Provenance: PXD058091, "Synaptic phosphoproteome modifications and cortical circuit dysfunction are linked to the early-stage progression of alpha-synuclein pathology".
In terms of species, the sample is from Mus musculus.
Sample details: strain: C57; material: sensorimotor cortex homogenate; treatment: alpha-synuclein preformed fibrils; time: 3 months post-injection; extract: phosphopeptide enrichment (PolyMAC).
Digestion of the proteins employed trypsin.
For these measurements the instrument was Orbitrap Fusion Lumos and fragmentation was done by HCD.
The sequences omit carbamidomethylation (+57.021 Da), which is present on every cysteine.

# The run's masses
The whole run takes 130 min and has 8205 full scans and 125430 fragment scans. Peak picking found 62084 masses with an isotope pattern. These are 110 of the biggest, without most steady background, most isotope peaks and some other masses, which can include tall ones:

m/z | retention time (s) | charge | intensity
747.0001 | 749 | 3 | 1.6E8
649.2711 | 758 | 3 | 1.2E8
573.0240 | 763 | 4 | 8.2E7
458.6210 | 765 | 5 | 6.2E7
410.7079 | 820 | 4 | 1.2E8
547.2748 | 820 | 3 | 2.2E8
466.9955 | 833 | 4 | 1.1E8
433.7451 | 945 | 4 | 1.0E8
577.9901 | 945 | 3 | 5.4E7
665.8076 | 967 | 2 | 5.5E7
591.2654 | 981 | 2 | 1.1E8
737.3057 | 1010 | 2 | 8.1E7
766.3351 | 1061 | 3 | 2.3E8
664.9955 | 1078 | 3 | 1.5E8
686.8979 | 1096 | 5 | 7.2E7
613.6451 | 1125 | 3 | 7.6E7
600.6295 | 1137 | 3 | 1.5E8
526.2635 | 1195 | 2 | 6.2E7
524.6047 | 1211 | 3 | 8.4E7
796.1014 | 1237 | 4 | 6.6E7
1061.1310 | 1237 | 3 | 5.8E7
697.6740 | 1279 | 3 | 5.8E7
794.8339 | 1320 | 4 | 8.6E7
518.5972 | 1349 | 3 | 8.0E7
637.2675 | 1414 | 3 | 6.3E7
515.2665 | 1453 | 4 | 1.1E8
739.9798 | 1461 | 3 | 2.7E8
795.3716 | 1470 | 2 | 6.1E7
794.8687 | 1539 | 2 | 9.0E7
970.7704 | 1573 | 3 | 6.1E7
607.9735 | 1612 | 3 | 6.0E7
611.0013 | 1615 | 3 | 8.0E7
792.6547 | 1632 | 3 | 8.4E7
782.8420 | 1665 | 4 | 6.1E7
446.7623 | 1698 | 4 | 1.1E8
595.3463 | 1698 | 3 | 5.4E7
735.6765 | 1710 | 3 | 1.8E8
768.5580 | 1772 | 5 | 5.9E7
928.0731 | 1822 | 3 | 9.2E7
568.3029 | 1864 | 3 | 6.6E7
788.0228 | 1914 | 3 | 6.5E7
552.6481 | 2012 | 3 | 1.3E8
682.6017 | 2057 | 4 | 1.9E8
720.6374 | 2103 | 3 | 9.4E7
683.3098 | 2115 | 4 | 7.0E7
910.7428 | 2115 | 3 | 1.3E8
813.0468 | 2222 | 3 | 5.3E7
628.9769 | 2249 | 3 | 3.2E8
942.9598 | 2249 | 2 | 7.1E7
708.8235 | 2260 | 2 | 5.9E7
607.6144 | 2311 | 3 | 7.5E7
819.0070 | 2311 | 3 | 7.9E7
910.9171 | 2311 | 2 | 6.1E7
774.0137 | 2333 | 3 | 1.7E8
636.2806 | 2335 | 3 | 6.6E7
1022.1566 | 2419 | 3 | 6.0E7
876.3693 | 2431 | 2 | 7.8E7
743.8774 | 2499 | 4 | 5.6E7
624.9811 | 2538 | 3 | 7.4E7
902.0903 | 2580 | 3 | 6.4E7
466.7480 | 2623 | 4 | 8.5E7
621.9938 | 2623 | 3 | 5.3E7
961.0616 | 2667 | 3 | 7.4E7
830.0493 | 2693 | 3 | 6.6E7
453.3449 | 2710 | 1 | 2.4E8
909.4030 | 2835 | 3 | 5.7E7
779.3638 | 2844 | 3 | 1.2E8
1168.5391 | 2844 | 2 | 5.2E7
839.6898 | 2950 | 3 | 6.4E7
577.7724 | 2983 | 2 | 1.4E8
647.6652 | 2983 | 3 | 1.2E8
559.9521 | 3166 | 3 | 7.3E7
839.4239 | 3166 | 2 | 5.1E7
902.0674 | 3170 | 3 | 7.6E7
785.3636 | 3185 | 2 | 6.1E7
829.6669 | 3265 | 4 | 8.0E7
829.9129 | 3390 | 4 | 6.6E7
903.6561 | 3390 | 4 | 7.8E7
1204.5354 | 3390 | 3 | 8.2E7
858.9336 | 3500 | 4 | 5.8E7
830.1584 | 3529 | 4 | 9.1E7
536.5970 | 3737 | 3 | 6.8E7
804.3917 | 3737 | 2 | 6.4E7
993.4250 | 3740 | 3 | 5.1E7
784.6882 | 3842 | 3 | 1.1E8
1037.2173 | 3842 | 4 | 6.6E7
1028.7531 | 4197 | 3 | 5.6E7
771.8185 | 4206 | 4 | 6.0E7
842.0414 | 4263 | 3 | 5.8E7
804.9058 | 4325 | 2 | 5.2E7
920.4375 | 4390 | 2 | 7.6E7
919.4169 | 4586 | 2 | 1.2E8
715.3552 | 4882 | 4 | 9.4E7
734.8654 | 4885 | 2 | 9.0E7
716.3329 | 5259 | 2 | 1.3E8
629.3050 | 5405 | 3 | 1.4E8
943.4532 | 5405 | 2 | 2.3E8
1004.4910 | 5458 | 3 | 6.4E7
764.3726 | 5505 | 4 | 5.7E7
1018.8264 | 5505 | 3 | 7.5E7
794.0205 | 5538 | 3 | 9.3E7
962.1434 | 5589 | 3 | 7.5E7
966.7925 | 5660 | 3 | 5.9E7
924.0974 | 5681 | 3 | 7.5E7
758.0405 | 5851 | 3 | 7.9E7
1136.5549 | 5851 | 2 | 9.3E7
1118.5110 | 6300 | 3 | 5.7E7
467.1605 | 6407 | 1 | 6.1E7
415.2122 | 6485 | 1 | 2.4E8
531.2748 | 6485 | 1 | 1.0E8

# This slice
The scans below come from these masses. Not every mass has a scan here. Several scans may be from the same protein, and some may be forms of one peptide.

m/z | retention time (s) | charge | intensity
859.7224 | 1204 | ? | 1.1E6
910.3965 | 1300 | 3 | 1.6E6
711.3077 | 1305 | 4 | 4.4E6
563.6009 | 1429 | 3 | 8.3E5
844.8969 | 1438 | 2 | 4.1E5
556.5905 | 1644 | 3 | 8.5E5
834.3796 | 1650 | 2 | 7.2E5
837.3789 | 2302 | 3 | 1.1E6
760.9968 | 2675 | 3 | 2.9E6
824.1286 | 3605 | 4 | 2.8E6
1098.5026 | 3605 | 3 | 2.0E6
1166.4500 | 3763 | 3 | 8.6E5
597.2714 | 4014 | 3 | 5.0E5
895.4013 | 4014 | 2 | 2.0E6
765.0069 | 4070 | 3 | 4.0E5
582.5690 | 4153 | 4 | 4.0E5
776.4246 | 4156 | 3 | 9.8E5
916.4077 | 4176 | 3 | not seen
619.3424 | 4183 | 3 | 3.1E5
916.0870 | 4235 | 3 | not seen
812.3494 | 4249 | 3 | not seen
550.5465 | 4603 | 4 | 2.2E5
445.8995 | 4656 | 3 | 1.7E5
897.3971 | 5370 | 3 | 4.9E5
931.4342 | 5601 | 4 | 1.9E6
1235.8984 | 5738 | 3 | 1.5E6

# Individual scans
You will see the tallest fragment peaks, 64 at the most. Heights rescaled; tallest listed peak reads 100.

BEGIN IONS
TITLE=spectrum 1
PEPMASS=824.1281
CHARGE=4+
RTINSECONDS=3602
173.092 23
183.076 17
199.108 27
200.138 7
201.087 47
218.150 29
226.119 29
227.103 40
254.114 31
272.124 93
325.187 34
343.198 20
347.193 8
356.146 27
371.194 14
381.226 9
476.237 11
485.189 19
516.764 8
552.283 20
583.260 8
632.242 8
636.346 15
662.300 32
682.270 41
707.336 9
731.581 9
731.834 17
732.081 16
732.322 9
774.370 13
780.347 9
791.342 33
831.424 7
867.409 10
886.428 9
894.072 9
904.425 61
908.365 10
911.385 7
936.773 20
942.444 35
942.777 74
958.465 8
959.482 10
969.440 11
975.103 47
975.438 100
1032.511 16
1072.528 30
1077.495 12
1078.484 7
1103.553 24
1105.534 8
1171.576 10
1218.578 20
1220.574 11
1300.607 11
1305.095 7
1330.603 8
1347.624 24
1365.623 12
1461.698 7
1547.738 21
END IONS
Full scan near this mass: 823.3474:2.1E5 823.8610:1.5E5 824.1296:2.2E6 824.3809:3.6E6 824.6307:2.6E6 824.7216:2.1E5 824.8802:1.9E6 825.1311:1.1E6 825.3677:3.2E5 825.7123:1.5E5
First choice: EAAVPEEEGGT(+79.97)PEKEISIEDAKLEGEEEAK (confidence 0.99)
Identified fragments: y2 +AK at 218.150 | y3 +E at 347.193 | y4 +E at 476.237 | y6 +GE at 662.300 | y7 +E at 791.342 | y8 +L at 904.425 | y9 +K at 1032.511 | y9 2+ at 516.764 | y10 +A at 1103.553 | y10 2+ at 552.283 | y11 +D at 1218.578 | y12 +E at 1347.624 | y14 +SI at 1547.738 | y14 2+ at 774.370 | y17 2+ +KEI at 959.482 | y19 2+ +PE at 1072.528 | y26 3+ at 975.103 | b2 +EA at 201.087 | b3 +A at 272.124 | b4 +V at 371.194 | y2-H2O at 200.138 | y8-H2O at 886.428 | y12-NH3 at 1330.603 | b2-H2O at 183.076 | b3-H2O at 254.114 | a2 at 173.092 | a4 at 343.198 | internal PE-CO at 199.108 | internal PE at 227.103 | internal PEE at 356.146 | internal PEEE at 485.189 | y26 3+ isotope at 975.438

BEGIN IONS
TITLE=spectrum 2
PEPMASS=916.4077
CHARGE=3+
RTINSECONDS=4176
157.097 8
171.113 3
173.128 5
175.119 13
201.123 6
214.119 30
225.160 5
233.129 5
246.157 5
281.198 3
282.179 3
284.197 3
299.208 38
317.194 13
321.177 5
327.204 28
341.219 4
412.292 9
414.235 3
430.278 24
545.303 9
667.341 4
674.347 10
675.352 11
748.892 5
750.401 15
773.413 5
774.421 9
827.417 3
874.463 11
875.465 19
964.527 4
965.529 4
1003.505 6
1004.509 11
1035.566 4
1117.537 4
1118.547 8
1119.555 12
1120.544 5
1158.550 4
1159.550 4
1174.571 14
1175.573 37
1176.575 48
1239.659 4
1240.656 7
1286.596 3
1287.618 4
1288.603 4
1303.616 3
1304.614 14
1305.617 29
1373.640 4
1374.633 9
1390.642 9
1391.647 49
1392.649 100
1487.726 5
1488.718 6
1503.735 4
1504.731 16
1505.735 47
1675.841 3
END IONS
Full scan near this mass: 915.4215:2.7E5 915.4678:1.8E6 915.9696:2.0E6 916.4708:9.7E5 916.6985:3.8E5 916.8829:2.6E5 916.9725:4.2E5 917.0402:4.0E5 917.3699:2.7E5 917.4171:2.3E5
First choice: GVGSS(+79.97)M(+15.99)AQLLTCAAQ(+0.98)GNEHYTGVAAR as its M+1 isotope (confidence 0.75) / GVGSS(+79.97)M(+15.99)AQLLTCAAQGNEHYTGVAAR as its M+2 isotope (confidence 0.05)
Deamidation and a 13C precursor both add about 1 Da.
Identified fragments for the leading candidate: y1 +R at 175.119 | y2 +A at 246.157 | y3 +A at 317.194 | y8 at 874.463 | y9 +E at 1003.505 | y10 +N at 1117.537 | y11 +G at 1174.571 | y12 +Q(+0.98) at 1303.616 | y13 +A at 1374.633 | b2 +GV at 157.097 | b3 +G at 214.119 | y12-NH3 at 1286.596 | y8 isotope at 875.465 | y9 isotope at 1004.509 | y10 isotope at 1118.547 | y10 2nd isotope at 1119.555 | y11 isotope at 1175.573 | y11 2nd isotope at 1176.575 | y12 isotope at 1304.614

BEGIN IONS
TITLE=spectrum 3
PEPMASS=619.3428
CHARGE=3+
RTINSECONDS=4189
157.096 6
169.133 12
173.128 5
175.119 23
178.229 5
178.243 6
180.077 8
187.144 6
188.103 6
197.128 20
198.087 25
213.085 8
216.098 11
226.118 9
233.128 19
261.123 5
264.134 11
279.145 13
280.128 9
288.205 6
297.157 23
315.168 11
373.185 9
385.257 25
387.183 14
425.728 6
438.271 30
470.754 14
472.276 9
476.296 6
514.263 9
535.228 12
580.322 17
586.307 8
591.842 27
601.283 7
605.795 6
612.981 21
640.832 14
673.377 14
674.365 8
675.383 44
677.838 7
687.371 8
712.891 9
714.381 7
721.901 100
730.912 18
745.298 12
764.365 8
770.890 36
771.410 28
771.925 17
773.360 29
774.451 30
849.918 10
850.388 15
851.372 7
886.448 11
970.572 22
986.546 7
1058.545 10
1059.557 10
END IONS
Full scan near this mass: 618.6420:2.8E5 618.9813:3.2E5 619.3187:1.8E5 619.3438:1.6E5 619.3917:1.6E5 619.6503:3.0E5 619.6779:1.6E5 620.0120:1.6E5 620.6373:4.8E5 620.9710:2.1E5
First choice: KTVFAGAVPVLPAS(+79.97)PPPK (confidence 0.90)
Identified fragments: y4 at 438.271 | y7 +PAS(+79.97) at 773.360 | y7 2+ at 387.183 | y8 +L at 886.448 | b7 at 675.383 | b8 +V at 774.451 | b10 +PV at 970.572

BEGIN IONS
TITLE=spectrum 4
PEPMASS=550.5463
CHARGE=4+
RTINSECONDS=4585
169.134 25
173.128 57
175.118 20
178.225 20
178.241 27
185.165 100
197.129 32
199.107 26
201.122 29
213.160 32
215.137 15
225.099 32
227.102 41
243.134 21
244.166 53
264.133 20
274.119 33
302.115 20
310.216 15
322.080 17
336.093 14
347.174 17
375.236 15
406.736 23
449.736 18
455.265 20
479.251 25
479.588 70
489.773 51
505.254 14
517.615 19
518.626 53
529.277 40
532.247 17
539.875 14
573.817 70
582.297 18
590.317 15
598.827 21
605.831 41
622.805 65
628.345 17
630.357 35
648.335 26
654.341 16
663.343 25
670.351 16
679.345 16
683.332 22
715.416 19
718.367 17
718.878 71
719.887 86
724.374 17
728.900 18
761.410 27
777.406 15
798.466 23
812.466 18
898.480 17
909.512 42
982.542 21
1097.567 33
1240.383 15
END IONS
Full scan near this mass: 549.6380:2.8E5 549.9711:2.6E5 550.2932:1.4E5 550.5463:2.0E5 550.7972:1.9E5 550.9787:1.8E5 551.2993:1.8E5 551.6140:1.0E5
First choice: TVFAGAVPVLPAS(+79.97)PPPKDSLR (confidence 0.99)
Identified fragments: y1 +R at 175.118 | y3 +SL at 375.236 | y6 +PKD at 715.416 | y7 +P at 812.466 | y7 2+ at 406.736 | y8 +P at 909.512 | y8 2+ at 455.265 | y11 2+ +PAS(+79.97) at 622.805 | y12 2+ +L at 679.345 | y14 2+ +PV at 777.406 | b2 +TV at 201.122 | y9-H3PO4 2+ at 489.773 | y11-H3PO4 2+ at 573.817 | y12-H3PO4 2+ at 630.357 | y12-H2O 2+ at 670.351 | y13-H2O 2+ at 719.887 | b6-H2O at 529.277 | b7-H2O at 628.345 | a2 at 173.128 | internal PAS(+79.97) at 336.093 | internal FAGA at 347.174

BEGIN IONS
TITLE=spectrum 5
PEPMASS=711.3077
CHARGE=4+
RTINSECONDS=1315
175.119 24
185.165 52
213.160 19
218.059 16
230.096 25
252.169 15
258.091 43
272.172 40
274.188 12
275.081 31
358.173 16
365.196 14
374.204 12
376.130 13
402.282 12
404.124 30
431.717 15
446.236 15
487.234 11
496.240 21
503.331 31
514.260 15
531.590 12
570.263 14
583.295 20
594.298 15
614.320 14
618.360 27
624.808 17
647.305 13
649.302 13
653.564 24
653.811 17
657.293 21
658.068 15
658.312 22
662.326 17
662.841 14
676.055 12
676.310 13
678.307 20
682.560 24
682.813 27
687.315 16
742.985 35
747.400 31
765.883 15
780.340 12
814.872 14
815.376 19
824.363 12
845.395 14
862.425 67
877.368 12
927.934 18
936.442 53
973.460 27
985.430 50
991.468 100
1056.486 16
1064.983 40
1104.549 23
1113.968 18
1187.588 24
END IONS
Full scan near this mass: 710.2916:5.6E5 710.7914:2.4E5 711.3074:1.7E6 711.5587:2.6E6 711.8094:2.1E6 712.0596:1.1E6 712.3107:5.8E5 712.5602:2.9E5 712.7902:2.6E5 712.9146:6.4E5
First choice: VLCGGEPCPEN(+0.98)GRS(+79.97)PGSVSTHHSSPR (confidence 0.90)
Identified fragments: y1 +R at 175.119 | y2 +P at 272.172 | y4 +SS at 446.236 | y5 +H at 583.295 | y12 2+ at 624.808 | y15 2+ +GRS(+79.97) at 814.872 | y18 2+ +PEN(+0.98) at 985.430 | y18 3+ at 657.293 | y20 2+ +PC at 1113.968 | y20 3+ at 742.985 | b2 +VL at 213.160 | b5 +CGG at 487.234 | y15-H3PO4 2+ at 765.883 | y18-H3PO4 2+ at 936.442 | y20-H3PO4 2+ at 1064.983 | a2 at 185.165 | internal CGG at 275.081 | internal CGGE at 404.124 | y15 2+ isotope at 815.376

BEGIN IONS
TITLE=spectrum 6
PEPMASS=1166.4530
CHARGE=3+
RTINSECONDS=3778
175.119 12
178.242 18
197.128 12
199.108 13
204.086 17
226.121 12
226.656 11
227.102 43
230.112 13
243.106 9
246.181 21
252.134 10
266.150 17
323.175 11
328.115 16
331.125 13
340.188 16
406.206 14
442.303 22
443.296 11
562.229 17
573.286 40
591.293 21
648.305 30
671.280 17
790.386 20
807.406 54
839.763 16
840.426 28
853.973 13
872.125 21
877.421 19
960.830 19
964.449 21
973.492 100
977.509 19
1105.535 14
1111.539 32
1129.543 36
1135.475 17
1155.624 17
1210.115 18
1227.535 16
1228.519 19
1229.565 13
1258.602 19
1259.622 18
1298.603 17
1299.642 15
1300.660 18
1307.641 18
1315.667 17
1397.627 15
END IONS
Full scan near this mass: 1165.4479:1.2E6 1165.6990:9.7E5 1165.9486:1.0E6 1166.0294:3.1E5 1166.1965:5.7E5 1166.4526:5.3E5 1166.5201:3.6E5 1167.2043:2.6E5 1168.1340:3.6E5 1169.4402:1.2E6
First choice: RGSDAS(+79.97)DFDLLETQSACS(+79.97)DTSESSAAGGQGSSR as its M+1 isotope (confidence 0.10) / RGS(+79.97)DASDFDLLETQSACS(+79.97)DTSESSAAGGQGSSR as its M+1 isotope (confidence 0.10) / RGSDAS(+79.97)DFDLLETQS(+79.97)ACSDTSESSAAGGQGSSR as its M+1 isotope (confidence 0.10) / RGSDAS(+79.97)DFDLLETQSACSDTS(+79.97)ESSAAGGQGSSR as its M+1 isotope (confidence 0.10)
The peaks do not settle the modification site.
Identified fragments for the leading candidate: y1 +R at 175.119 | y4 +GSS at 406.206 | y6 +GQ at 591.293 | y7 +G at 648.305 | y9 +AA at 790.386 | y10 +S at 877.421 | y11 +S at 964.449 | y6-H2O at 573.286 | b7-H3PO4 at 671.280

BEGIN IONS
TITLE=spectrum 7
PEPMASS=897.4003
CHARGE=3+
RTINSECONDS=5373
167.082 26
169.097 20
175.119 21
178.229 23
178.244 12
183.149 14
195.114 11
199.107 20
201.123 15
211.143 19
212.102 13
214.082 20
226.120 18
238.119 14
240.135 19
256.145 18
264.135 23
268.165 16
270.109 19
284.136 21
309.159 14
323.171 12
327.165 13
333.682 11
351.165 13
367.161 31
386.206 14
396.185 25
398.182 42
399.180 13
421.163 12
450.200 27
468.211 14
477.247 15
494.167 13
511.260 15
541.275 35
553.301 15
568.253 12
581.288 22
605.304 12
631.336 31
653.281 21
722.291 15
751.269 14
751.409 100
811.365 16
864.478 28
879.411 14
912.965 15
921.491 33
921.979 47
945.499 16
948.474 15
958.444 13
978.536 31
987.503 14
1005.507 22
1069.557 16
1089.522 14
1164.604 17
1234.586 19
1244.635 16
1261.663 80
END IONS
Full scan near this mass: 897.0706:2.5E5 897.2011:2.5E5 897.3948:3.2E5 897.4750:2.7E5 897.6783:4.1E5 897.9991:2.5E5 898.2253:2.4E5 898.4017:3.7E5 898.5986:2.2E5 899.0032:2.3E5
First choice: SGS(+79.97)LS(+79.97)PCPPGDTLPWNLPLHEQK (confidence 0.45) / S(+79.97)GSLS(+79.97)PCPPGDTLPWNLPLHEQK (confidence 0.40)
The peaks do not settle the modification site.
Identified fragments for the leading candidate: y4 at 541.275 | y6 +PL at 751.409 | y7 +L at 864.478 | y8 +N at 978.536 | y9 +W at 1164.604 | y10 +P at 1261.663 | y10 2+ at 631.336 | y16 2+ at 921.491 | y3-H2O at 386.206 | y10-NH3 at 1244.635 | y16-NH3 2+ at 912.965 | b3-H3PO4 at 214.082 | b4-H3PO4 at 327.165 | b5-H3PO4 at 494.167 | internal PGD at 270.109 | internal PPGD at 367.161 | internal PWN at 398.182 | internal PPGDT at 468.211 | internal PLHE at 477.247 | internal PPGDTL at 581.288 | internal PLHEQ at 605.304

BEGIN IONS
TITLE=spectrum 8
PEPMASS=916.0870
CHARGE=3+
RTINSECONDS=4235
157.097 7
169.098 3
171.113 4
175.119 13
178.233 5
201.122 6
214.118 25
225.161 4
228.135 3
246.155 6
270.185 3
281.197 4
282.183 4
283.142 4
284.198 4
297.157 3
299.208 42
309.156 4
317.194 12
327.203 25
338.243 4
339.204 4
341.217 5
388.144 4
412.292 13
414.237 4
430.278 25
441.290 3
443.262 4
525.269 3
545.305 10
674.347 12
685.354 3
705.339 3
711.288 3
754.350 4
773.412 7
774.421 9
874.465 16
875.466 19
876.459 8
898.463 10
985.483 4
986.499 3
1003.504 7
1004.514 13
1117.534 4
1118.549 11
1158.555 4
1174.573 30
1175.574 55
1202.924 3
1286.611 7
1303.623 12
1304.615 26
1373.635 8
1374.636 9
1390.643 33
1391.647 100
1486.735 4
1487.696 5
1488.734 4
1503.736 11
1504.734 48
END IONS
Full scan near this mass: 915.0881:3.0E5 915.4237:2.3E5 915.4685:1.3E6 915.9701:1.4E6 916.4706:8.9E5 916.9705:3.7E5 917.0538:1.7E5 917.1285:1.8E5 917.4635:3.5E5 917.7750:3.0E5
First choice: GVGSSM(+15.99)AQLLT(+79.97)CAAQGNEHYTGVAAR as its M+1 isotope (confidence 0.45) / GVGSS(+79.97)M(+15.99)AQLLTCAAQGNEHYTGVAAR as its M+1 isotope (confidence 0.25) / GVGS(+79.97)SM(+15.99)AQLLTCAAQGNEHYTGVAAR as its M+1 isotope (confidence 0.15)
The peaks do not settle the modification site.
Identified fragments for the leading candidate: y1 +R at 175.119 | y2 +A at 246.155 | y3 +A at 317.194 | y8 at 874.465 | y9 +E at 1003.504 | y10 +N at 1117.534 | y11 +G at 1174.573 | y13 +AQ at 1373.635 | b2 +GV at 157.097 | b3 +G at 214.118 | y9-H2O at 985.483 | b4-H2O at 283.142 | y8 isotope at 875.466 | y9 isotope at 1004.514 | y11 isotope at 1175.574 | y13 isotope at 1374.636

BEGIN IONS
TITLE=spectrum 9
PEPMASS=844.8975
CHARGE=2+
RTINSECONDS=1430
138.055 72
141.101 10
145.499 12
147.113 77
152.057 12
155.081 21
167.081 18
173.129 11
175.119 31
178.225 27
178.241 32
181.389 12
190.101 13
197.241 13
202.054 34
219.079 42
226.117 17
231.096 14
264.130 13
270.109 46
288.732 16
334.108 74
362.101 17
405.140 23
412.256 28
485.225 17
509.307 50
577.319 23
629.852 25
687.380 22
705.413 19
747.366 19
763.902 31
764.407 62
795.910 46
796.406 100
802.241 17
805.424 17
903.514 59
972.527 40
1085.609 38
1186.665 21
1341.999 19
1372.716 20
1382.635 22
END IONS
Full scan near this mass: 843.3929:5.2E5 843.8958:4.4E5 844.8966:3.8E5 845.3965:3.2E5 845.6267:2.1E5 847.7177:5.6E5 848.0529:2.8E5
First choice: AM(+15.99)DATLS(+79.97)PTKTETVK (confidence 0.99)
Identified fragments: y1 +K at 147.113 | y5 at 577.319 | y6 +K at 705.413 | y8 +PT at 903.514 | b2 +AM(+15.99) at 219.079 | b3 +D at 334.108 | b4 +A at 405.140 | y9-H3PO4 at 972.527 | y10-H3PO4 at 1085.609 | y11-H3PO4 at 1186.665 | b2-CH4SO at 155.081 | b3-CH4SO at 270.109 | prec-H3PO4 2+ at 795.910

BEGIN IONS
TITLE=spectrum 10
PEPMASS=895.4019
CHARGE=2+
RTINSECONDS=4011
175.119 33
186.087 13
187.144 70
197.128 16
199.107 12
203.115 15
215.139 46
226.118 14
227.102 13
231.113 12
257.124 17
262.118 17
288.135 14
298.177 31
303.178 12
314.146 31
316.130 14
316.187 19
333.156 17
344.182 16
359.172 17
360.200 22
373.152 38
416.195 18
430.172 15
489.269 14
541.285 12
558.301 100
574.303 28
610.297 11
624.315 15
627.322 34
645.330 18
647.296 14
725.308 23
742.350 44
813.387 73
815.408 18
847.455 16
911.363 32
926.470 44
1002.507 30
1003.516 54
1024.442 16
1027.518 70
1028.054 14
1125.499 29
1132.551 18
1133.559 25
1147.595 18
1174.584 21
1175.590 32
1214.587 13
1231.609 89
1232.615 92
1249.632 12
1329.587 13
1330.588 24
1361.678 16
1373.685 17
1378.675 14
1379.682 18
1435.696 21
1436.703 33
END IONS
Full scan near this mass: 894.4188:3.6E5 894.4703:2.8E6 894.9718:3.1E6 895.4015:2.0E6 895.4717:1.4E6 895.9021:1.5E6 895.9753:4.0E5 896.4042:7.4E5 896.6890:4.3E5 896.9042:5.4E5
First choice: GAQGFGFTIADS(+79.97)PTGQR (confidence 0.99)
Identified fragments: y1 +R at 175.119 | y2 +Q at 303.178 | y3 +G at 360.200 | y5 +PT at 558.301 | y6 +S(+79.97) at 725.308 | y8 +AD at 911.363 | y9 +I at 1024.442 | y10 +T at 1125.499 | y12 +GF at 1329.587 | b3 +GAQ at 257.124 | b4 +G at 314.146 | y6-H3PO4 at 627.322 | y7-H3PO4 at 742.350 | y8-H3PO4 at 813.387 | y9-H3PO4 at 926.470 | y10-H3PO4 at 1027.518 | y11-H3PO4 at 1174.584 | y12-H3PO4 at 1231.609 | y13-H3PO4 at 1378.675 | y14-H3PO4 at 1435.696 | b7-H2O at 647.296 | internal QG at 186.087 | internal TI-CO at 187.144 | internal TI-H2O at 197.128 | internal PT at 199.107 | internal TI at 215.139 | internal GFG at 262.118 | internal QGF at 333.156 | y12-H3PO4 isotope at 1232.615 | y13-H3PO4 isotope at 1379.682 | y14-H3PO4 isotope at 1436.703

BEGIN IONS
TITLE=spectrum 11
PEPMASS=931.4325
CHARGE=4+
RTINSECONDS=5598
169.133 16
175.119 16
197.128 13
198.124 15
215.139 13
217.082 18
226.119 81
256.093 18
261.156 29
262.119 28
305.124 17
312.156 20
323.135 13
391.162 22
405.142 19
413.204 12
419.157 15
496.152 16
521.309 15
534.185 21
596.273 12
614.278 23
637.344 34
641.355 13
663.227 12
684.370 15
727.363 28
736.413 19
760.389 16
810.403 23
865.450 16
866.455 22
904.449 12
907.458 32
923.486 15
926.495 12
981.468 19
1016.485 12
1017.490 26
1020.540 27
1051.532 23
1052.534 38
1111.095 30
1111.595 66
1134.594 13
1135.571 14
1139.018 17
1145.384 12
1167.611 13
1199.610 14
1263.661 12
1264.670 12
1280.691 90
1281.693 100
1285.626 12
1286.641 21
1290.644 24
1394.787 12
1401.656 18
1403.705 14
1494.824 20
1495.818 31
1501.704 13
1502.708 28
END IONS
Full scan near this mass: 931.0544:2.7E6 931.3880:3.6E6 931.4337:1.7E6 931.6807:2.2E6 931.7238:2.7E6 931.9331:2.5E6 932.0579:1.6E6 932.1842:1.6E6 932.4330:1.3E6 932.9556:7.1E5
First choice: QS(+79.97)SMDSEGNFNPQPVDTSNITIPEKLEYFINK (confidence 0.40) / QSS(+79.97)MDSEGNFNPQPVDTSNITIPEKLEYFINK (confidence 0.25) / QSSMDS(+79.97)EGNFNPQPVDTSNITIPEKLEYFINK (confidence 0.20)
The peaks do not settle the modification site.
Identified fragments for the leading candidate: y2 +NK at 261.156 | y4 +FI at 521.309 | y5 +Y at 684.370 | y7 +LE at 926.495 | y10 +PEK at 1280.691 | y12 +TI at 1494.824 | y16 3+ at 637.344 | y19 2+ +PVD at 1111.095 | y10-NH3 at 1263.661 | y19 2+ isotope at 1111.595 | y10-NH3 isotope at 1264.670 | y10 isotope at 1281.693 | y12 isotope at 1495.818

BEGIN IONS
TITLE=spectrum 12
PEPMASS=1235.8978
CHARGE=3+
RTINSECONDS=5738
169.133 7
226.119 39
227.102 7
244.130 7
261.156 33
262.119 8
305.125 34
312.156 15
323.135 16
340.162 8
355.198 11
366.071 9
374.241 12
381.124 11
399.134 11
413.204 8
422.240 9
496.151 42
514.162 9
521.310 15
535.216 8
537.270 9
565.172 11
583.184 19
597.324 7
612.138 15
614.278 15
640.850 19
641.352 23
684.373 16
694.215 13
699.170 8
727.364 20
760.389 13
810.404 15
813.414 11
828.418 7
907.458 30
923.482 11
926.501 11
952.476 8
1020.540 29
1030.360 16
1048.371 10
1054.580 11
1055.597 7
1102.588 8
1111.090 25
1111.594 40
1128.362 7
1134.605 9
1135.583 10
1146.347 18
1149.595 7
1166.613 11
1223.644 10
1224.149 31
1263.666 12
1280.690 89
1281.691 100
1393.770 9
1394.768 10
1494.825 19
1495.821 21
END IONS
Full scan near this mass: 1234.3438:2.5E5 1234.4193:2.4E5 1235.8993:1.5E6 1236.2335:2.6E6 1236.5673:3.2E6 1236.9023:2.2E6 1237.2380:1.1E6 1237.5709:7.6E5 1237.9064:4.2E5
First choice: (-17.03)-QS(+79.97)SMDSEGNFNPQPVDTSNITIPEKLEYFINK (confidence 0.50) / (-17.03)-QSS(+79.97)MDSEGNFNPQPVDTSNITIPEKLEYFINK (confidence 0.45)
The peaks do not settle the modification site.
Identified fragments for the leading candidate: y2 +NK at 261.156 | y3 +I at 374.241 | y4 +F at 521.310 | y5 +Y at 684.373 | y6 +E at 813.414 | y7 +L at 926.501 | y10 +PEK at 1280.690 | y10 2+ at 640.850 | y11 +I at 1393.770 | y12 +T at 1494.825 | y19 2+ at 1111.090 | y21 2+ +PQ at 1223.644 | b3 +(-17.03)-QS(+79.97)S at 366.071 | b5 +MD at 612.138 | b6 +S at 699.170 | b10 at 1146.347 | y2-NH3 at 244.130 | y9-NH3 at 1166.613 | y10-NH3 at 1263.666 | y19-NH3 2+ at 1102.588 | b4-H3PO4 at 399.134 | b5-H3PO4 at 514.162 | b10-H3PO4 at 1048.371 | internal PVD at 312.156 | internal NPQ at 340.162 | internal PEK at 355.198 | internal PVDT at 413.204 | internal PQPV at 422.240 | internal PQPVD at 537.270 | internal PEKLE at 597.324 | internal PVDTSN at 614.278 | internal PEKLEY at 760.389 | y10 2+ isotope at 641.352 | y19 2+ isotope at 1111.594 | y10 isotope at 1281.691 | y11 isotope at 1394.768 | y12 isotope at 1495.821

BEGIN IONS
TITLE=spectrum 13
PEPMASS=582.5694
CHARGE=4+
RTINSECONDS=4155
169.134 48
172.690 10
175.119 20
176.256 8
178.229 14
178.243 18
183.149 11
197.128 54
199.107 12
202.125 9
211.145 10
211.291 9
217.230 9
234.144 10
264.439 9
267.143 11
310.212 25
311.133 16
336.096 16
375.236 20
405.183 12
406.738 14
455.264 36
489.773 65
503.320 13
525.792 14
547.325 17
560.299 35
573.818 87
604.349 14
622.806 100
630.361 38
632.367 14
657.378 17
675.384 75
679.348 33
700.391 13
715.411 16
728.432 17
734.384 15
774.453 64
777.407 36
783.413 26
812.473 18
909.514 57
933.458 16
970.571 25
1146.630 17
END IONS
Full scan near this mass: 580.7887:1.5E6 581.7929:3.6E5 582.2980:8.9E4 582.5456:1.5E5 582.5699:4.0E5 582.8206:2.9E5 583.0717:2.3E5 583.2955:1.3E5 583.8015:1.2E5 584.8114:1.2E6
Relative to scan 4, this peptide measures about 128.09 Da heavier. Recurring here: that scan's y6, y7, y7 2+, y8, y8 2+, y11 2+, y12 2+ and y14 2+.
First choice: KTVFAGAVPVLPAS(+79.97)PPPKDSLR (confidence 0.99)
Identified fragments: y1 +R at 175.119 | y3 +SL at 375.236 | y6 +PKD at 715.411 | y7 +P at 812.473 | y7 2+ at 406.738 | y8 +P at 909.514 | y8 2+ at 455.264 | y11 2+ +PAS(+79.97) at 622.806 | y12 2+ +L at 679.348 | y14 2+ +PV at 777.407 | b5 at 547.325 | b6 +G at 604.349 | b7 +A at 675.384 | b8 +V at 774.453 | b10 +PV at 970.571 | y9-H3PO4 2+ at 489.773 | y11-H3PO4 at 1146.630 | y11-H3PO4 2+ at 573.818 | y12-H3PO4 2+ at 630.361 | y14-H3PO4 2+ at 728.432 | b7-H2O at 657.378 | internal VP-CO at 169.134 | internal LP-CO at 183.149 | internal VP at 197.128 | internal LP at 211.145 | internal PVL at 310.212 | internal PAS(+79.97) at 336.096

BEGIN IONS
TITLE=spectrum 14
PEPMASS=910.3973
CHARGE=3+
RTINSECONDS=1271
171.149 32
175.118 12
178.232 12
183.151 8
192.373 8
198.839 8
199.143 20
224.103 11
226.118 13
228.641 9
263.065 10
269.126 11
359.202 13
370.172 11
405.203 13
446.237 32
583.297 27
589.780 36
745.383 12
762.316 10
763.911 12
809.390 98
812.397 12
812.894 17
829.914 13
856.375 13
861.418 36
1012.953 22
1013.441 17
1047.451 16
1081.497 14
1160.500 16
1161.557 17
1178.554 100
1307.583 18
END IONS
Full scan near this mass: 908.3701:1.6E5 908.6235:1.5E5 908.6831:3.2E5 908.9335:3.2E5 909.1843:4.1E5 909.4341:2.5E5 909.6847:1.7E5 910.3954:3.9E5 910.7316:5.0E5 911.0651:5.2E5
First choice: VVNGPAS(+79.97)PSESTSEEPGSQPEHSPSR (confidence 0.85)
Identified fragments: y1 +R at 175.118 | y3 +PS at 359.202 | y4 +S at 446.237 | y5 +H at 583.297 | y7 +PE at 809.390 | y7 2+ at 405.203 | y10 +GSQ at 1081.497 | y11 +P at 1178.554 | y11 2+ at 589.780 | y12 +E at 1307.583 | y16 2+ at 856.375 | y19 2+ +PSE at 1012.953 | b2 +VV at 199.143 | y20-H3PO4 2+ at 1047.451 | a2 at 171.149 | internal QP at 226.118 | internal NGP at 269.126 | internal PGSQ at 370.172

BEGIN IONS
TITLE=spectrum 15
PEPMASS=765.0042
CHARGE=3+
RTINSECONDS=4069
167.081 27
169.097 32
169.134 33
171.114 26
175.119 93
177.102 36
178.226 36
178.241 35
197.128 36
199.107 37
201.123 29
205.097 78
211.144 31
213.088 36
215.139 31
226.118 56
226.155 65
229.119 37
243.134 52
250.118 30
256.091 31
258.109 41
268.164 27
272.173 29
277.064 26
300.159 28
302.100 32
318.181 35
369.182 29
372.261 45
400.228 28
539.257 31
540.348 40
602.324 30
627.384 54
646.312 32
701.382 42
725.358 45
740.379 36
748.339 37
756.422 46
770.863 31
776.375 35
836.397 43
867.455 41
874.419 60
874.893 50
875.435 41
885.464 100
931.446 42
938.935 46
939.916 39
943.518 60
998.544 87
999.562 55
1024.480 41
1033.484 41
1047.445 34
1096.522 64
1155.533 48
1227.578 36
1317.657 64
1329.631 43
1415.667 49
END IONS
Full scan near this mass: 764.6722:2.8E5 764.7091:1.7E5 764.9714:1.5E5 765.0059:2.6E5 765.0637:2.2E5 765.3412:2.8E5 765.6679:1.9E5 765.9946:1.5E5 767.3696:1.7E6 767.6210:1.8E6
First choice: FGLEGDEESTMLEESVS(+79.97)PKK as its M+1 isotope (confidence 0.99)
Identified fragments: y3 +PKK at 372.261 | y4 +S(+79.97) at 539.257 | y6 +SV at 725.358 | y9 +LEE at 1096.522 | y10 +M at 1227.578 | y12 +ST at 1415.667 | b2 +FG at 205.097 | b3 +L at 318.181 | y5-H3PO4 at 540.348 | y6-H3PO4 at 627.384 | y7-H3PO4 at 756.422 | y7-H2O at 836.397 | y8-H3PO4 at 885.464 | y9-H3PO4 at 998.544 | y12-H3PO4 at 1317.657 | y16-H3PO4 2+ at 874.419 | y17-H3PO4 2+ at 938.935 | b10-H2O at 1047.445 | b19-H3PO4 2+ at 1024.480 | a2 at 177.102 | internal EGD at 302.100

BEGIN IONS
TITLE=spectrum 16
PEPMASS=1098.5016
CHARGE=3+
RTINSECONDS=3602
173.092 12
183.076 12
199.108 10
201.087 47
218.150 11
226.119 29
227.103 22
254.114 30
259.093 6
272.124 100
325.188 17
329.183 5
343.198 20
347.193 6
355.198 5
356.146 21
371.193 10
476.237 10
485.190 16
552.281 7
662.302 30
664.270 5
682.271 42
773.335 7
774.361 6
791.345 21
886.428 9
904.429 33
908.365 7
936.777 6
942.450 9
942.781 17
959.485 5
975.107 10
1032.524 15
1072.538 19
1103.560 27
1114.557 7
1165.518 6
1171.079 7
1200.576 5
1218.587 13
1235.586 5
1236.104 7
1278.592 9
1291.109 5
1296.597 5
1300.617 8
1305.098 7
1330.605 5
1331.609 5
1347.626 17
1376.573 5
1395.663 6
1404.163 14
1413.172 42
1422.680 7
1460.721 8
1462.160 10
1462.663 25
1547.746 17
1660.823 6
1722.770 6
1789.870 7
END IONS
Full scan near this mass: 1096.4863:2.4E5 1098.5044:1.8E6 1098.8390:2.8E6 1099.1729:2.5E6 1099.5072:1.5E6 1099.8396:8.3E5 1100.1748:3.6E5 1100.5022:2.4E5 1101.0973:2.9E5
Same neutral mass as scan 1, in a different charge state and at about the same time. Recurring here: that scan's y9, y10, y10 2+, y11, y12, y14, y17 2+ and y19 2+.
First choice: EAAVPEEEGGT(+79.97)PEKEISIEDAKLEGEEEAK (confidence 0.99)
Identified fragments: y2 +AK at 218.150 | y3 +E at 347.193 | y4 +E at 476.237 | y6 +GE at 662.302 | y7 +E at 791.345 | y8 +L at 904.429 | y9 +K at 1032.524 | y10 +A at 1103.560 | y10 2+ at 552.281 | y11 +D at 1218.587 | y12 +E at 1347.626 | y13 +I at 1460.721 | y14 +S at 1547.746 | y15 +I at 1660.823 | y16 +E at 1789.870 | y17 2+ +K at 959.485 | y19 2+ +PE at 1072.538 | y26 2+ at 1462.160 | b2 +EA at 201.087 | b3 +A at 272.124 | b4 +V at 371.193 | y3-H2O at 329.183 | y7-H2O at 773.335 | y8-H2O at 886.428 | y11-H2O at 1200.576 | y12-NH3 at 1330.605 | y22-H3PO4 2+ at 1171.079 | y23-H3PO4 2+ at 1235.586 | y26-H3PO4 2+ at 1413.172 | b2-H2O at 183.076 | b3-H2O at 254.114 | a2 at 173.092 | a4 at 343.198 | internal PE-CO at 199.108 | internal PE at 227.103 | internal EE at 259.093 | internal PEK at 355.198 | internal PEE at 356.146 | internal PEEE at 485.190 | y12-NH3 isotope at 1331.609 | y26 2+ isotope at 1462.663

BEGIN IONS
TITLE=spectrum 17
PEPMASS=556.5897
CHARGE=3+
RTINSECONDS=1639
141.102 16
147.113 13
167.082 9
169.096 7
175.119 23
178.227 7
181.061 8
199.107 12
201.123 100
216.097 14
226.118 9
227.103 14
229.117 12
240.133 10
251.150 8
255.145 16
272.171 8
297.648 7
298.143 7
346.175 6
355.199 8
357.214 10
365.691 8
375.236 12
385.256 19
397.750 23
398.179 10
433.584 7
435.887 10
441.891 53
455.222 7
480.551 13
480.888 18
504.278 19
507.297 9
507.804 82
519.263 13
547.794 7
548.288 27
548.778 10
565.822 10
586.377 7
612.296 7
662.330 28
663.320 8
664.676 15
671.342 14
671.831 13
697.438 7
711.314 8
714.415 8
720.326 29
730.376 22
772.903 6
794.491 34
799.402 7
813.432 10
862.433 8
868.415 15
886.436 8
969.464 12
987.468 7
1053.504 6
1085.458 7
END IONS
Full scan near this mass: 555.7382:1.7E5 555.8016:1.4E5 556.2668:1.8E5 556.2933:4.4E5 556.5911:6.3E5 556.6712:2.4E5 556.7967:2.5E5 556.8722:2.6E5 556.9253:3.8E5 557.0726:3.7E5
First choice: DIPEKTSS(+79.97)PEESIR (confidence 0.90) / DIPEKTS(+79.97)SPEESIR (confidence 0.05)
The peaks do not settle the modification site.
Identified fragments for the leading candidate: y1 +R at 175.119 | y3 +SI at 375.236 | y4 +E at 504.278 | y6 +PE at 730.376 | y6 2+ at 365.691 | y9 +TSS(+79.97) at 1085.458 | y12 2+ +PEK at 720.326 | y12 3+ at 480.551 | b2 +DI at 229.117 | b4 +PE at 455.222 | y7-H3PO4 at 799.402 | y8-H3PO4 at 886.436 | y9-H3PO4 at 987.468 | y12-H3PO4 2+ at 671.342 | y12-H2O 2+ at 711.314 | a2 at 201.123 | internal PEK at 355.199 | y12 3+ isotope at 480.888

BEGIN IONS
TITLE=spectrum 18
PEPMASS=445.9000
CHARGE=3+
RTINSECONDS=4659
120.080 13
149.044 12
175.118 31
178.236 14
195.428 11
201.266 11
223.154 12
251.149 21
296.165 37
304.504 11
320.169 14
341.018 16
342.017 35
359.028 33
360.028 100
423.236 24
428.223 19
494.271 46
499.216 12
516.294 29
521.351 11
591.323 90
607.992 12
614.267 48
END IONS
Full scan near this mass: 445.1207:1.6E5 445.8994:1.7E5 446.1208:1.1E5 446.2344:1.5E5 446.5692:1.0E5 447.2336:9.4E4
First choice: HIS(+79.97)LTLPATFR (confidence 0.95)
Identified fragments: y1 +R at 175.118 | y3 +TF at 423.236 | y4 +A at 494.271 | y5 +P at 591.323 | y5 2+ at 296.165 | b2 +HI at 251.149 | b3-H3PO4 at 320.169 | b5-H2O at 614.267 | a2 at 223.154 | imm(F) at 120.080

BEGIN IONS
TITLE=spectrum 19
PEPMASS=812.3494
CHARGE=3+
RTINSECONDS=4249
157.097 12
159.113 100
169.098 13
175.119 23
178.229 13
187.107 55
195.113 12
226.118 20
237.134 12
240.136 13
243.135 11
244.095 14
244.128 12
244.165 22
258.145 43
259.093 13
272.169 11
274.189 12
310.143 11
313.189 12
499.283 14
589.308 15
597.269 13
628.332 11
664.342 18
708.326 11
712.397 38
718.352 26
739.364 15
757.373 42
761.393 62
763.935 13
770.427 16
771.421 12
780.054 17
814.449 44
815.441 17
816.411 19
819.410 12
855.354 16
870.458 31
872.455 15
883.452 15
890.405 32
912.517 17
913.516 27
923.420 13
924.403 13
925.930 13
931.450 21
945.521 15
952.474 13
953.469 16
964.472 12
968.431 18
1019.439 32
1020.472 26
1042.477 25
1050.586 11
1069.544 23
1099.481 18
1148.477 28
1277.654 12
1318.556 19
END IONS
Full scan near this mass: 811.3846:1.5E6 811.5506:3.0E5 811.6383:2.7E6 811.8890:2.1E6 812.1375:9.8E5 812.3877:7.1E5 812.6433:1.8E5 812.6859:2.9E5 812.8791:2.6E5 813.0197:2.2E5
First choice: DRFGLEGDEESTMLEESVS(+79.97)PK (confidence 0.99)
Identified fragments: y2 +PK at 244.165 | y5 +SVS(+79.97) at 597.269 | y7 +EE at 855.354 | y8 +L at 968.431 | y9 +M at 1099.481 | b5 at 589.308 | b6 +E at 718.352 | b8 +GD at 890.405 | b9 +E at 1019.439 | b10 +E at 1148.477 | y3-H3PO4 at 313.189 | y3-H3PO4 2+ at 157.097 | y5-H3PO4 at 499.283 | y6-H3PO4 at 628.332 | y8-H3PO4 at 870.458 | b7-H2O at 757.373 | b12-H2O at 1318.556

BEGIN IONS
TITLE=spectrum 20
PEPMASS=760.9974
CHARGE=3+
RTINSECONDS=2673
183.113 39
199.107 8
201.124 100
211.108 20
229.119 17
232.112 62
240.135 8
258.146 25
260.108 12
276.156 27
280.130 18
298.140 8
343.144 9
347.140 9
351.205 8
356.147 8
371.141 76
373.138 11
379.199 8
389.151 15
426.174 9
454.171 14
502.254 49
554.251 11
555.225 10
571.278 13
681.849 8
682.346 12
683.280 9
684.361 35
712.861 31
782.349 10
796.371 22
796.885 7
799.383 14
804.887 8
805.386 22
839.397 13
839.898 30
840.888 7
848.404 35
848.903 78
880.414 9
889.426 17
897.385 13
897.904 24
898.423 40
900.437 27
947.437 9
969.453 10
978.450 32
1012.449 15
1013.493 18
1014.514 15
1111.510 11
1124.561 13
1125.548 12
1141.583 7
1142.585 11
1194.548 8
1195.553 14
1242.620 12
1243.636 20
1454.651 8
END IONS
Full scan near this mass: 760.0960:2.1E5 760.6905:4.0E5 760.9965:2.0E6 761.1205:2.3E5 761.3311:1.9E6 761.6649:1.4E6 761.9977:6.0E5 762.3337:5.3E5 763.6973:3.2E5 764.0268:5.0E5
First choice: EVCVSGGDHTQLTDLS(+79.97)PEEK (confidence 0.99)
Identified fragments: y2 +EK at 276.156 | y4 +PE at 502.254 | y16 2+ at 897.385 | b2 +EV at 229.119 | b3 +C at 389.151 | y2-H2O at 258.146 | y5-H3PO4 at 571.278 | y6-H3PO4 at 684.361 | y7-H3PO4 at 799.383 | y8-H3PO4 at 900.437 | y10-H3PO4 at 1141.583 | y11-H3PO4 at 1242.620 | y15-H3PO4 2+ at 804.887 | y16-H3PO4 2+ at 848.404 | b2-H2O at 211.108 | b3-H2O at 371.141 | a2 at 201.124 | internal VC-CO at 232.112 | internal VC at 260.108 | internal CVS at 347.140 | internal PEE at 356.147

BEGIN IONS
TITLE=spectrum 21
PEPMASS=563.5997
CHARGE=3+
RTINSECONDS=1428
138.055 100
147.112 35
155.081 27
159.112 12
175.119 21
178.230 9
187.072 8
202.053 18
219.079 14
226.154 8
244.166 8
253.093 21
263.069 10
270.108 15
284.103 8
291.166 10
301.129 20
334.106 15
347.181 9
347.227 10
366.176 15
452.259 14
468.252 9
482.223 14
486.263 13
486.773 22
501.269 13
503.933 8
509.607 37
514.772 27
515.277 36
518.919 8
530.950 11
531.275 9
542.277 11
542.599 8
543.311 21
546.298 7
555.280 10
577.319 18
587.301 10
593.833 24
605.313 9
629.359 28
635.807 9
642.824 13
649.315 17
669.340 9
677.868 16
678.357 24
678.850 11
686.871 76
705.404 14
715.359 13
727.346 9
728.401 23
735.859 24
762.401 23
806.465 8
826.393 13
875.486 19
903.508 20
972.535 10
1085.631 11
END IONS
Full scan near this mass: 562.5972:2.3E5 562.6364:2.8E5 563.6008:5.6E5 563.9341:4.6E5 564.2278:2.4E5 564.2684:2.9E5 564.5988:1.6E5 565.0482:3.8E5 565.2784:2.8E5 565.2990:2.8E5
Same neutral mass as scan 9, in a different charge state and at about the same time. The peaks in common include scan 9's b2, b3, y1, y5, y6 and y8.
First choice: AM(+15.99)DATLS(+79.97)PTKTETVK (confidence 0.99)
Identified fragments: y1 +K at 147.112 | y3 +TV at 347.227 | y5 +TE at 577.319 | y6 +K at 705.404 | y7 +T at 806.465 | y8 +P at 903.508 | y8 2+ at 452.259 | y11 2+ +TLS(+79.97) at 642.824 | y13 2+ +DA at 735.859 | b2 +AM(+15.99) at 219.079 | b3 +D at 334.106 | y9-H3PO4 at 972.535 | y9-H3PO4 2+ at 486.773 | y10-H3PO4 at 1085.631 | y10-H3PO4 2+ at 543.311 | y11-H3PO4 2+ at 593.833 | y12-H3PO4 2+ at 629.359 | y12-H2O 2+ at 669.340 | y13-H3PO4 2+ at 686.871 | y13-NH3 2+ at 727.346 | b2-CH4SO at 155.081 | b3-CH4SO at 270.108

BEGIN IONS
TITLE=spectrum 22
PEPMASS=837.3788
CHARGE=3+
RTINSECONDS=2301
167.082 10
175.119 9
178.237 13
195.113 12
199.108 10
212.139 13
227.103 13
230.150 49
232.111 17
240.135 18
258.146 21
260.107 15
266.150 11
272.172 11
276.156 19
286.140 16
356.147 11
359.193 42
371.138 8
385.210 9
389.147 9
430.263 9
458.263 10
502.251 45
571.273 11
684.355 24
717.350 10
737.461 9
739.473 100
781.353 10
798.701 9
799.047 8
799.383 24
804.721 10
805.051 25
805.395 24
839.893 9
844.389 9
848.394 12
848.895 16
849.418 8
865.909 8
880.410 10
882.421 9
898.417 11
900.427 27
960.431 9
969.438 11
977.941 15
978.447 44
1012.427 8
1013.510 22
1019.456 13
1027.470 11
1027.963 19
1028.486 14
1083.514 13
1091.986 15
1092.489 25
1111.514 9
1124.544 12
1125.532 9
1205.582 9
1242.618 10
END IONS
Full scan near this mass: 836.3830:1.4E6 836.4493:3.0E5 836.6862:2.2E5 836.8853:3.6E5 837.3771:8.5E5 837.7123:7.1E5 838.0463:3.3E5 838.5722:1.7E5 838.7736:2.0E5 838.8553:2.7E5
Compared with scan 20, this peptide measures about 229.14 Da heavier. Shared peaks include scan 20's y2 and y4. Shifted by that mass: that scan's b2 to 458.263 (b4 here).
First choice: TKEVCVSGGDHTQLTDLS(+79.97)PEEK (confidence 0.99)
Identified fragments: y2 +EK at 276.156 | y4 +PE at 502.251 | b2 +TK at 230.150 | b3 +E at 359.193 | b4 +V at 458.263 | y2-H2O at 258.146 | y5-H3PO4 at 571.273 | y5-H3PO4 2+ at 286.140 | y6-H3PO4 at 684.355 | y7-H3PO4 at 799.383 | y9-H3PO4 at 1013.510 | y11-H3PO4 at 1242.618 | y16-H3PO4 2+ at 848.394 | y18-H3PO4 2+ at 977.941 | y19-H3PO4 2+ at 1027.470 | b2-H2O at 212.139 | b8-NH3 at 844.389 | b9-H2O at 900.427 | a4 at 430.263 | prec-H3PO4 3+ at 804.721 | internal PE-CO at 199.108 | internal PE at 227.103 | internal VC-CO at 232.111 | internal VC at 260.107 | internal PEE at 356.147 | internal EVC-H2O at 371.138 | internal EVC at 389.147 | prec-H3PO4 3+ isotope at 805.051 | y16-H3PO4 2+ isotope at 848.895 | y19-H3PO4 2+ isotope at 1027.963

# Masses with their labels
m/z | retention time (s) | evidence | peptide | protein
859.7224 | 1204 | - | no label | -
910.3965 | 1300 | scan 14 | VVNGPAS(+79.97)PSESTSEEPGSQPEHSPSR | Kndc1
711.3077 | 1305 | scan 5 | VLCGGEPCPEN(+0.98)GRS(+79.97)PGSVSTHHSSPR | Magi2
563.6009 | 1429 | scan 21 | AM(+15.99)DATLS(+79.97)PTKTETVK | Macf1
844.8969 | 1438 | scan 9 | AM(+15.99)DATLS(+79.97)PTKTETVK | Macf1
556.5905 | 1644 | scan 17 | DIPEKTSS(+79.97)PEESIR (site uncertain) | Tln2
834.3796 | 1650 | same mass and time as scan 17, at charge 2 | DIPEKTSS(+79.97)PEESIR (site uncertain) | Tln2
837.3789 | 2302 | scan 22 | TKEVCVSGGDHTQLTDLS(+79.97)PEEK | Akap12
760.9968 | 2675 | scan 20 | EVCVSGGDHTQLTDLS(+79.97)PEEK | Akap12
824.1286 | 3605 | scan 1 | EAAVPEEEGGT(+79.97)PEKEISIEDAKLEGEEEAK | Ryr2
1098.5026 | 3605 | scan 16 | EAAVPEEEGGT(+79.97)PEKEISIEDAKLEGEEEAK | Ryr2
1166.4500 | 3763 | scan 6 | RGSDAS(+79.97)DFDLLETQSACS(+79.97)DTSESSAAGGQGSSR as its M+1 isotope (only a guess) | Macf1, if the peptide is right
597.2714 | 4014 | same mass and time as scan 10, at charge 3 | GAQGFGFTIADS(+79.97)PTGQR | Magi2
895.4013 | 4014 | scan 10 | GAQGFGFTIADS(+79.97)PTGQR | Magi2
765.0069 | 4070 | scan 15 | FGLEGDEESTMLEESVS(+79.97)PKK as its M+1 isotope | Tln2
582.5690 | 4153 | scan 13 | KTVFAGAVPVLPAS(+79.97)PPPKDSLR | Eps15l1
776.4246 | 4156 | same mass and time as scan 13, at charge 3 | KTVFAGAVPVLPAS(+79.97)PPPKDSLR | Eps15l1
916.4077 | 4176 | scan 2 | GVGSS(+79.97)M(+15.99)AQLLTCAAQ(+0.98)GNEHYTGVAAR as its M+1 isotope (uncertain) | Tln2, if the peptide is right
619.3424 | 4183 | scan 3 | KTVFAGAVPVLPAS(+79.97)PPPK | Eps15l1
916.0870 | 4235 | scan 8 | GVGSSM(+15.99)AQLLT(+79.97)CAAQGNEHYTGVAAR as its M+1 isotope (site uncertain) | Tln2
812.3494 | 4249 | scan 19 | DRFGLEGDEESTMLEESVS(+79.97)PK | Tln2
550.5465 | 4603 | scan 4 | TVFAGAVPVLPAS(+79.97)PPPKDSLR | Eps15l1
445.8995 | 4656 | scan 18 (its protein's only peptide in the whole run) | HIS(+79.97)LTLPATFR | Mvb12b (rests on one peptide)
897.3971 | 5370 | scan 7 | SGS(+79.97)LS(+79.97)PCPPGDTLPWNLPLHEQK (site uncertain) | Macf1
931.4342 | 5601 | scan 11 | QS(+79.97)SMDSEGNFNPQPVDTSNITIPEKLEYFINK (site uncertain) | Ryr2
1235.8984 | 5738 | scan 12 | (-17.03)-QS(+79.97)SMDSEGNFNPQPVDTSNITIPEKLEYFINK (site uncertain) | Ryr2

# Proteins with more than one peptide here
- Scans 1, 11, 12 and 16: 2 peptides of Ryanodine receptor 2 (Ryr2, E9Q401). These scans cover residues 1854-1883 and 2691-2722 of its 4966 residues.
- Scans 3, 4 and 13: 3 peptides of Epidermal growth factor receptor substrate 15-like 1 (Eps15l1, Q60902). These scans cover residues 216-237 of its 907 residues.
- Scans 5 and 10: 2 peptides of Membrane-associated guanylate kinase, WW and PDZ domain-containing protein 2 (Magi2, Q9WVQ1). These scans cover residues 610-626 and 861-886 of its 1275 residues.
- Scans 7, 9 and 21: 2 peptides of Microtubule-actin cross-linking factor 1, isoforms 1/2/3/4 (Macf1, Q9QXZ0). These scans cover residues 31-53 and 4452-4466 of its 7354 residues. Scan 6 may belong here too.
- Scans 8, 15, 17 and 19: 4 peptides of Talin-2 (Tln2, Q71LX4). These scans cover residues 410-431, 1100-1125 and 2076-2089 of its 2375 residues. Scan 2 may belong here too.
- Scans 20 and 22: 2 peptides of A-kinase anchor protein 12 (Akap12, Q9WTQ5). These scans cover residues 450-471 of its 1684 residues.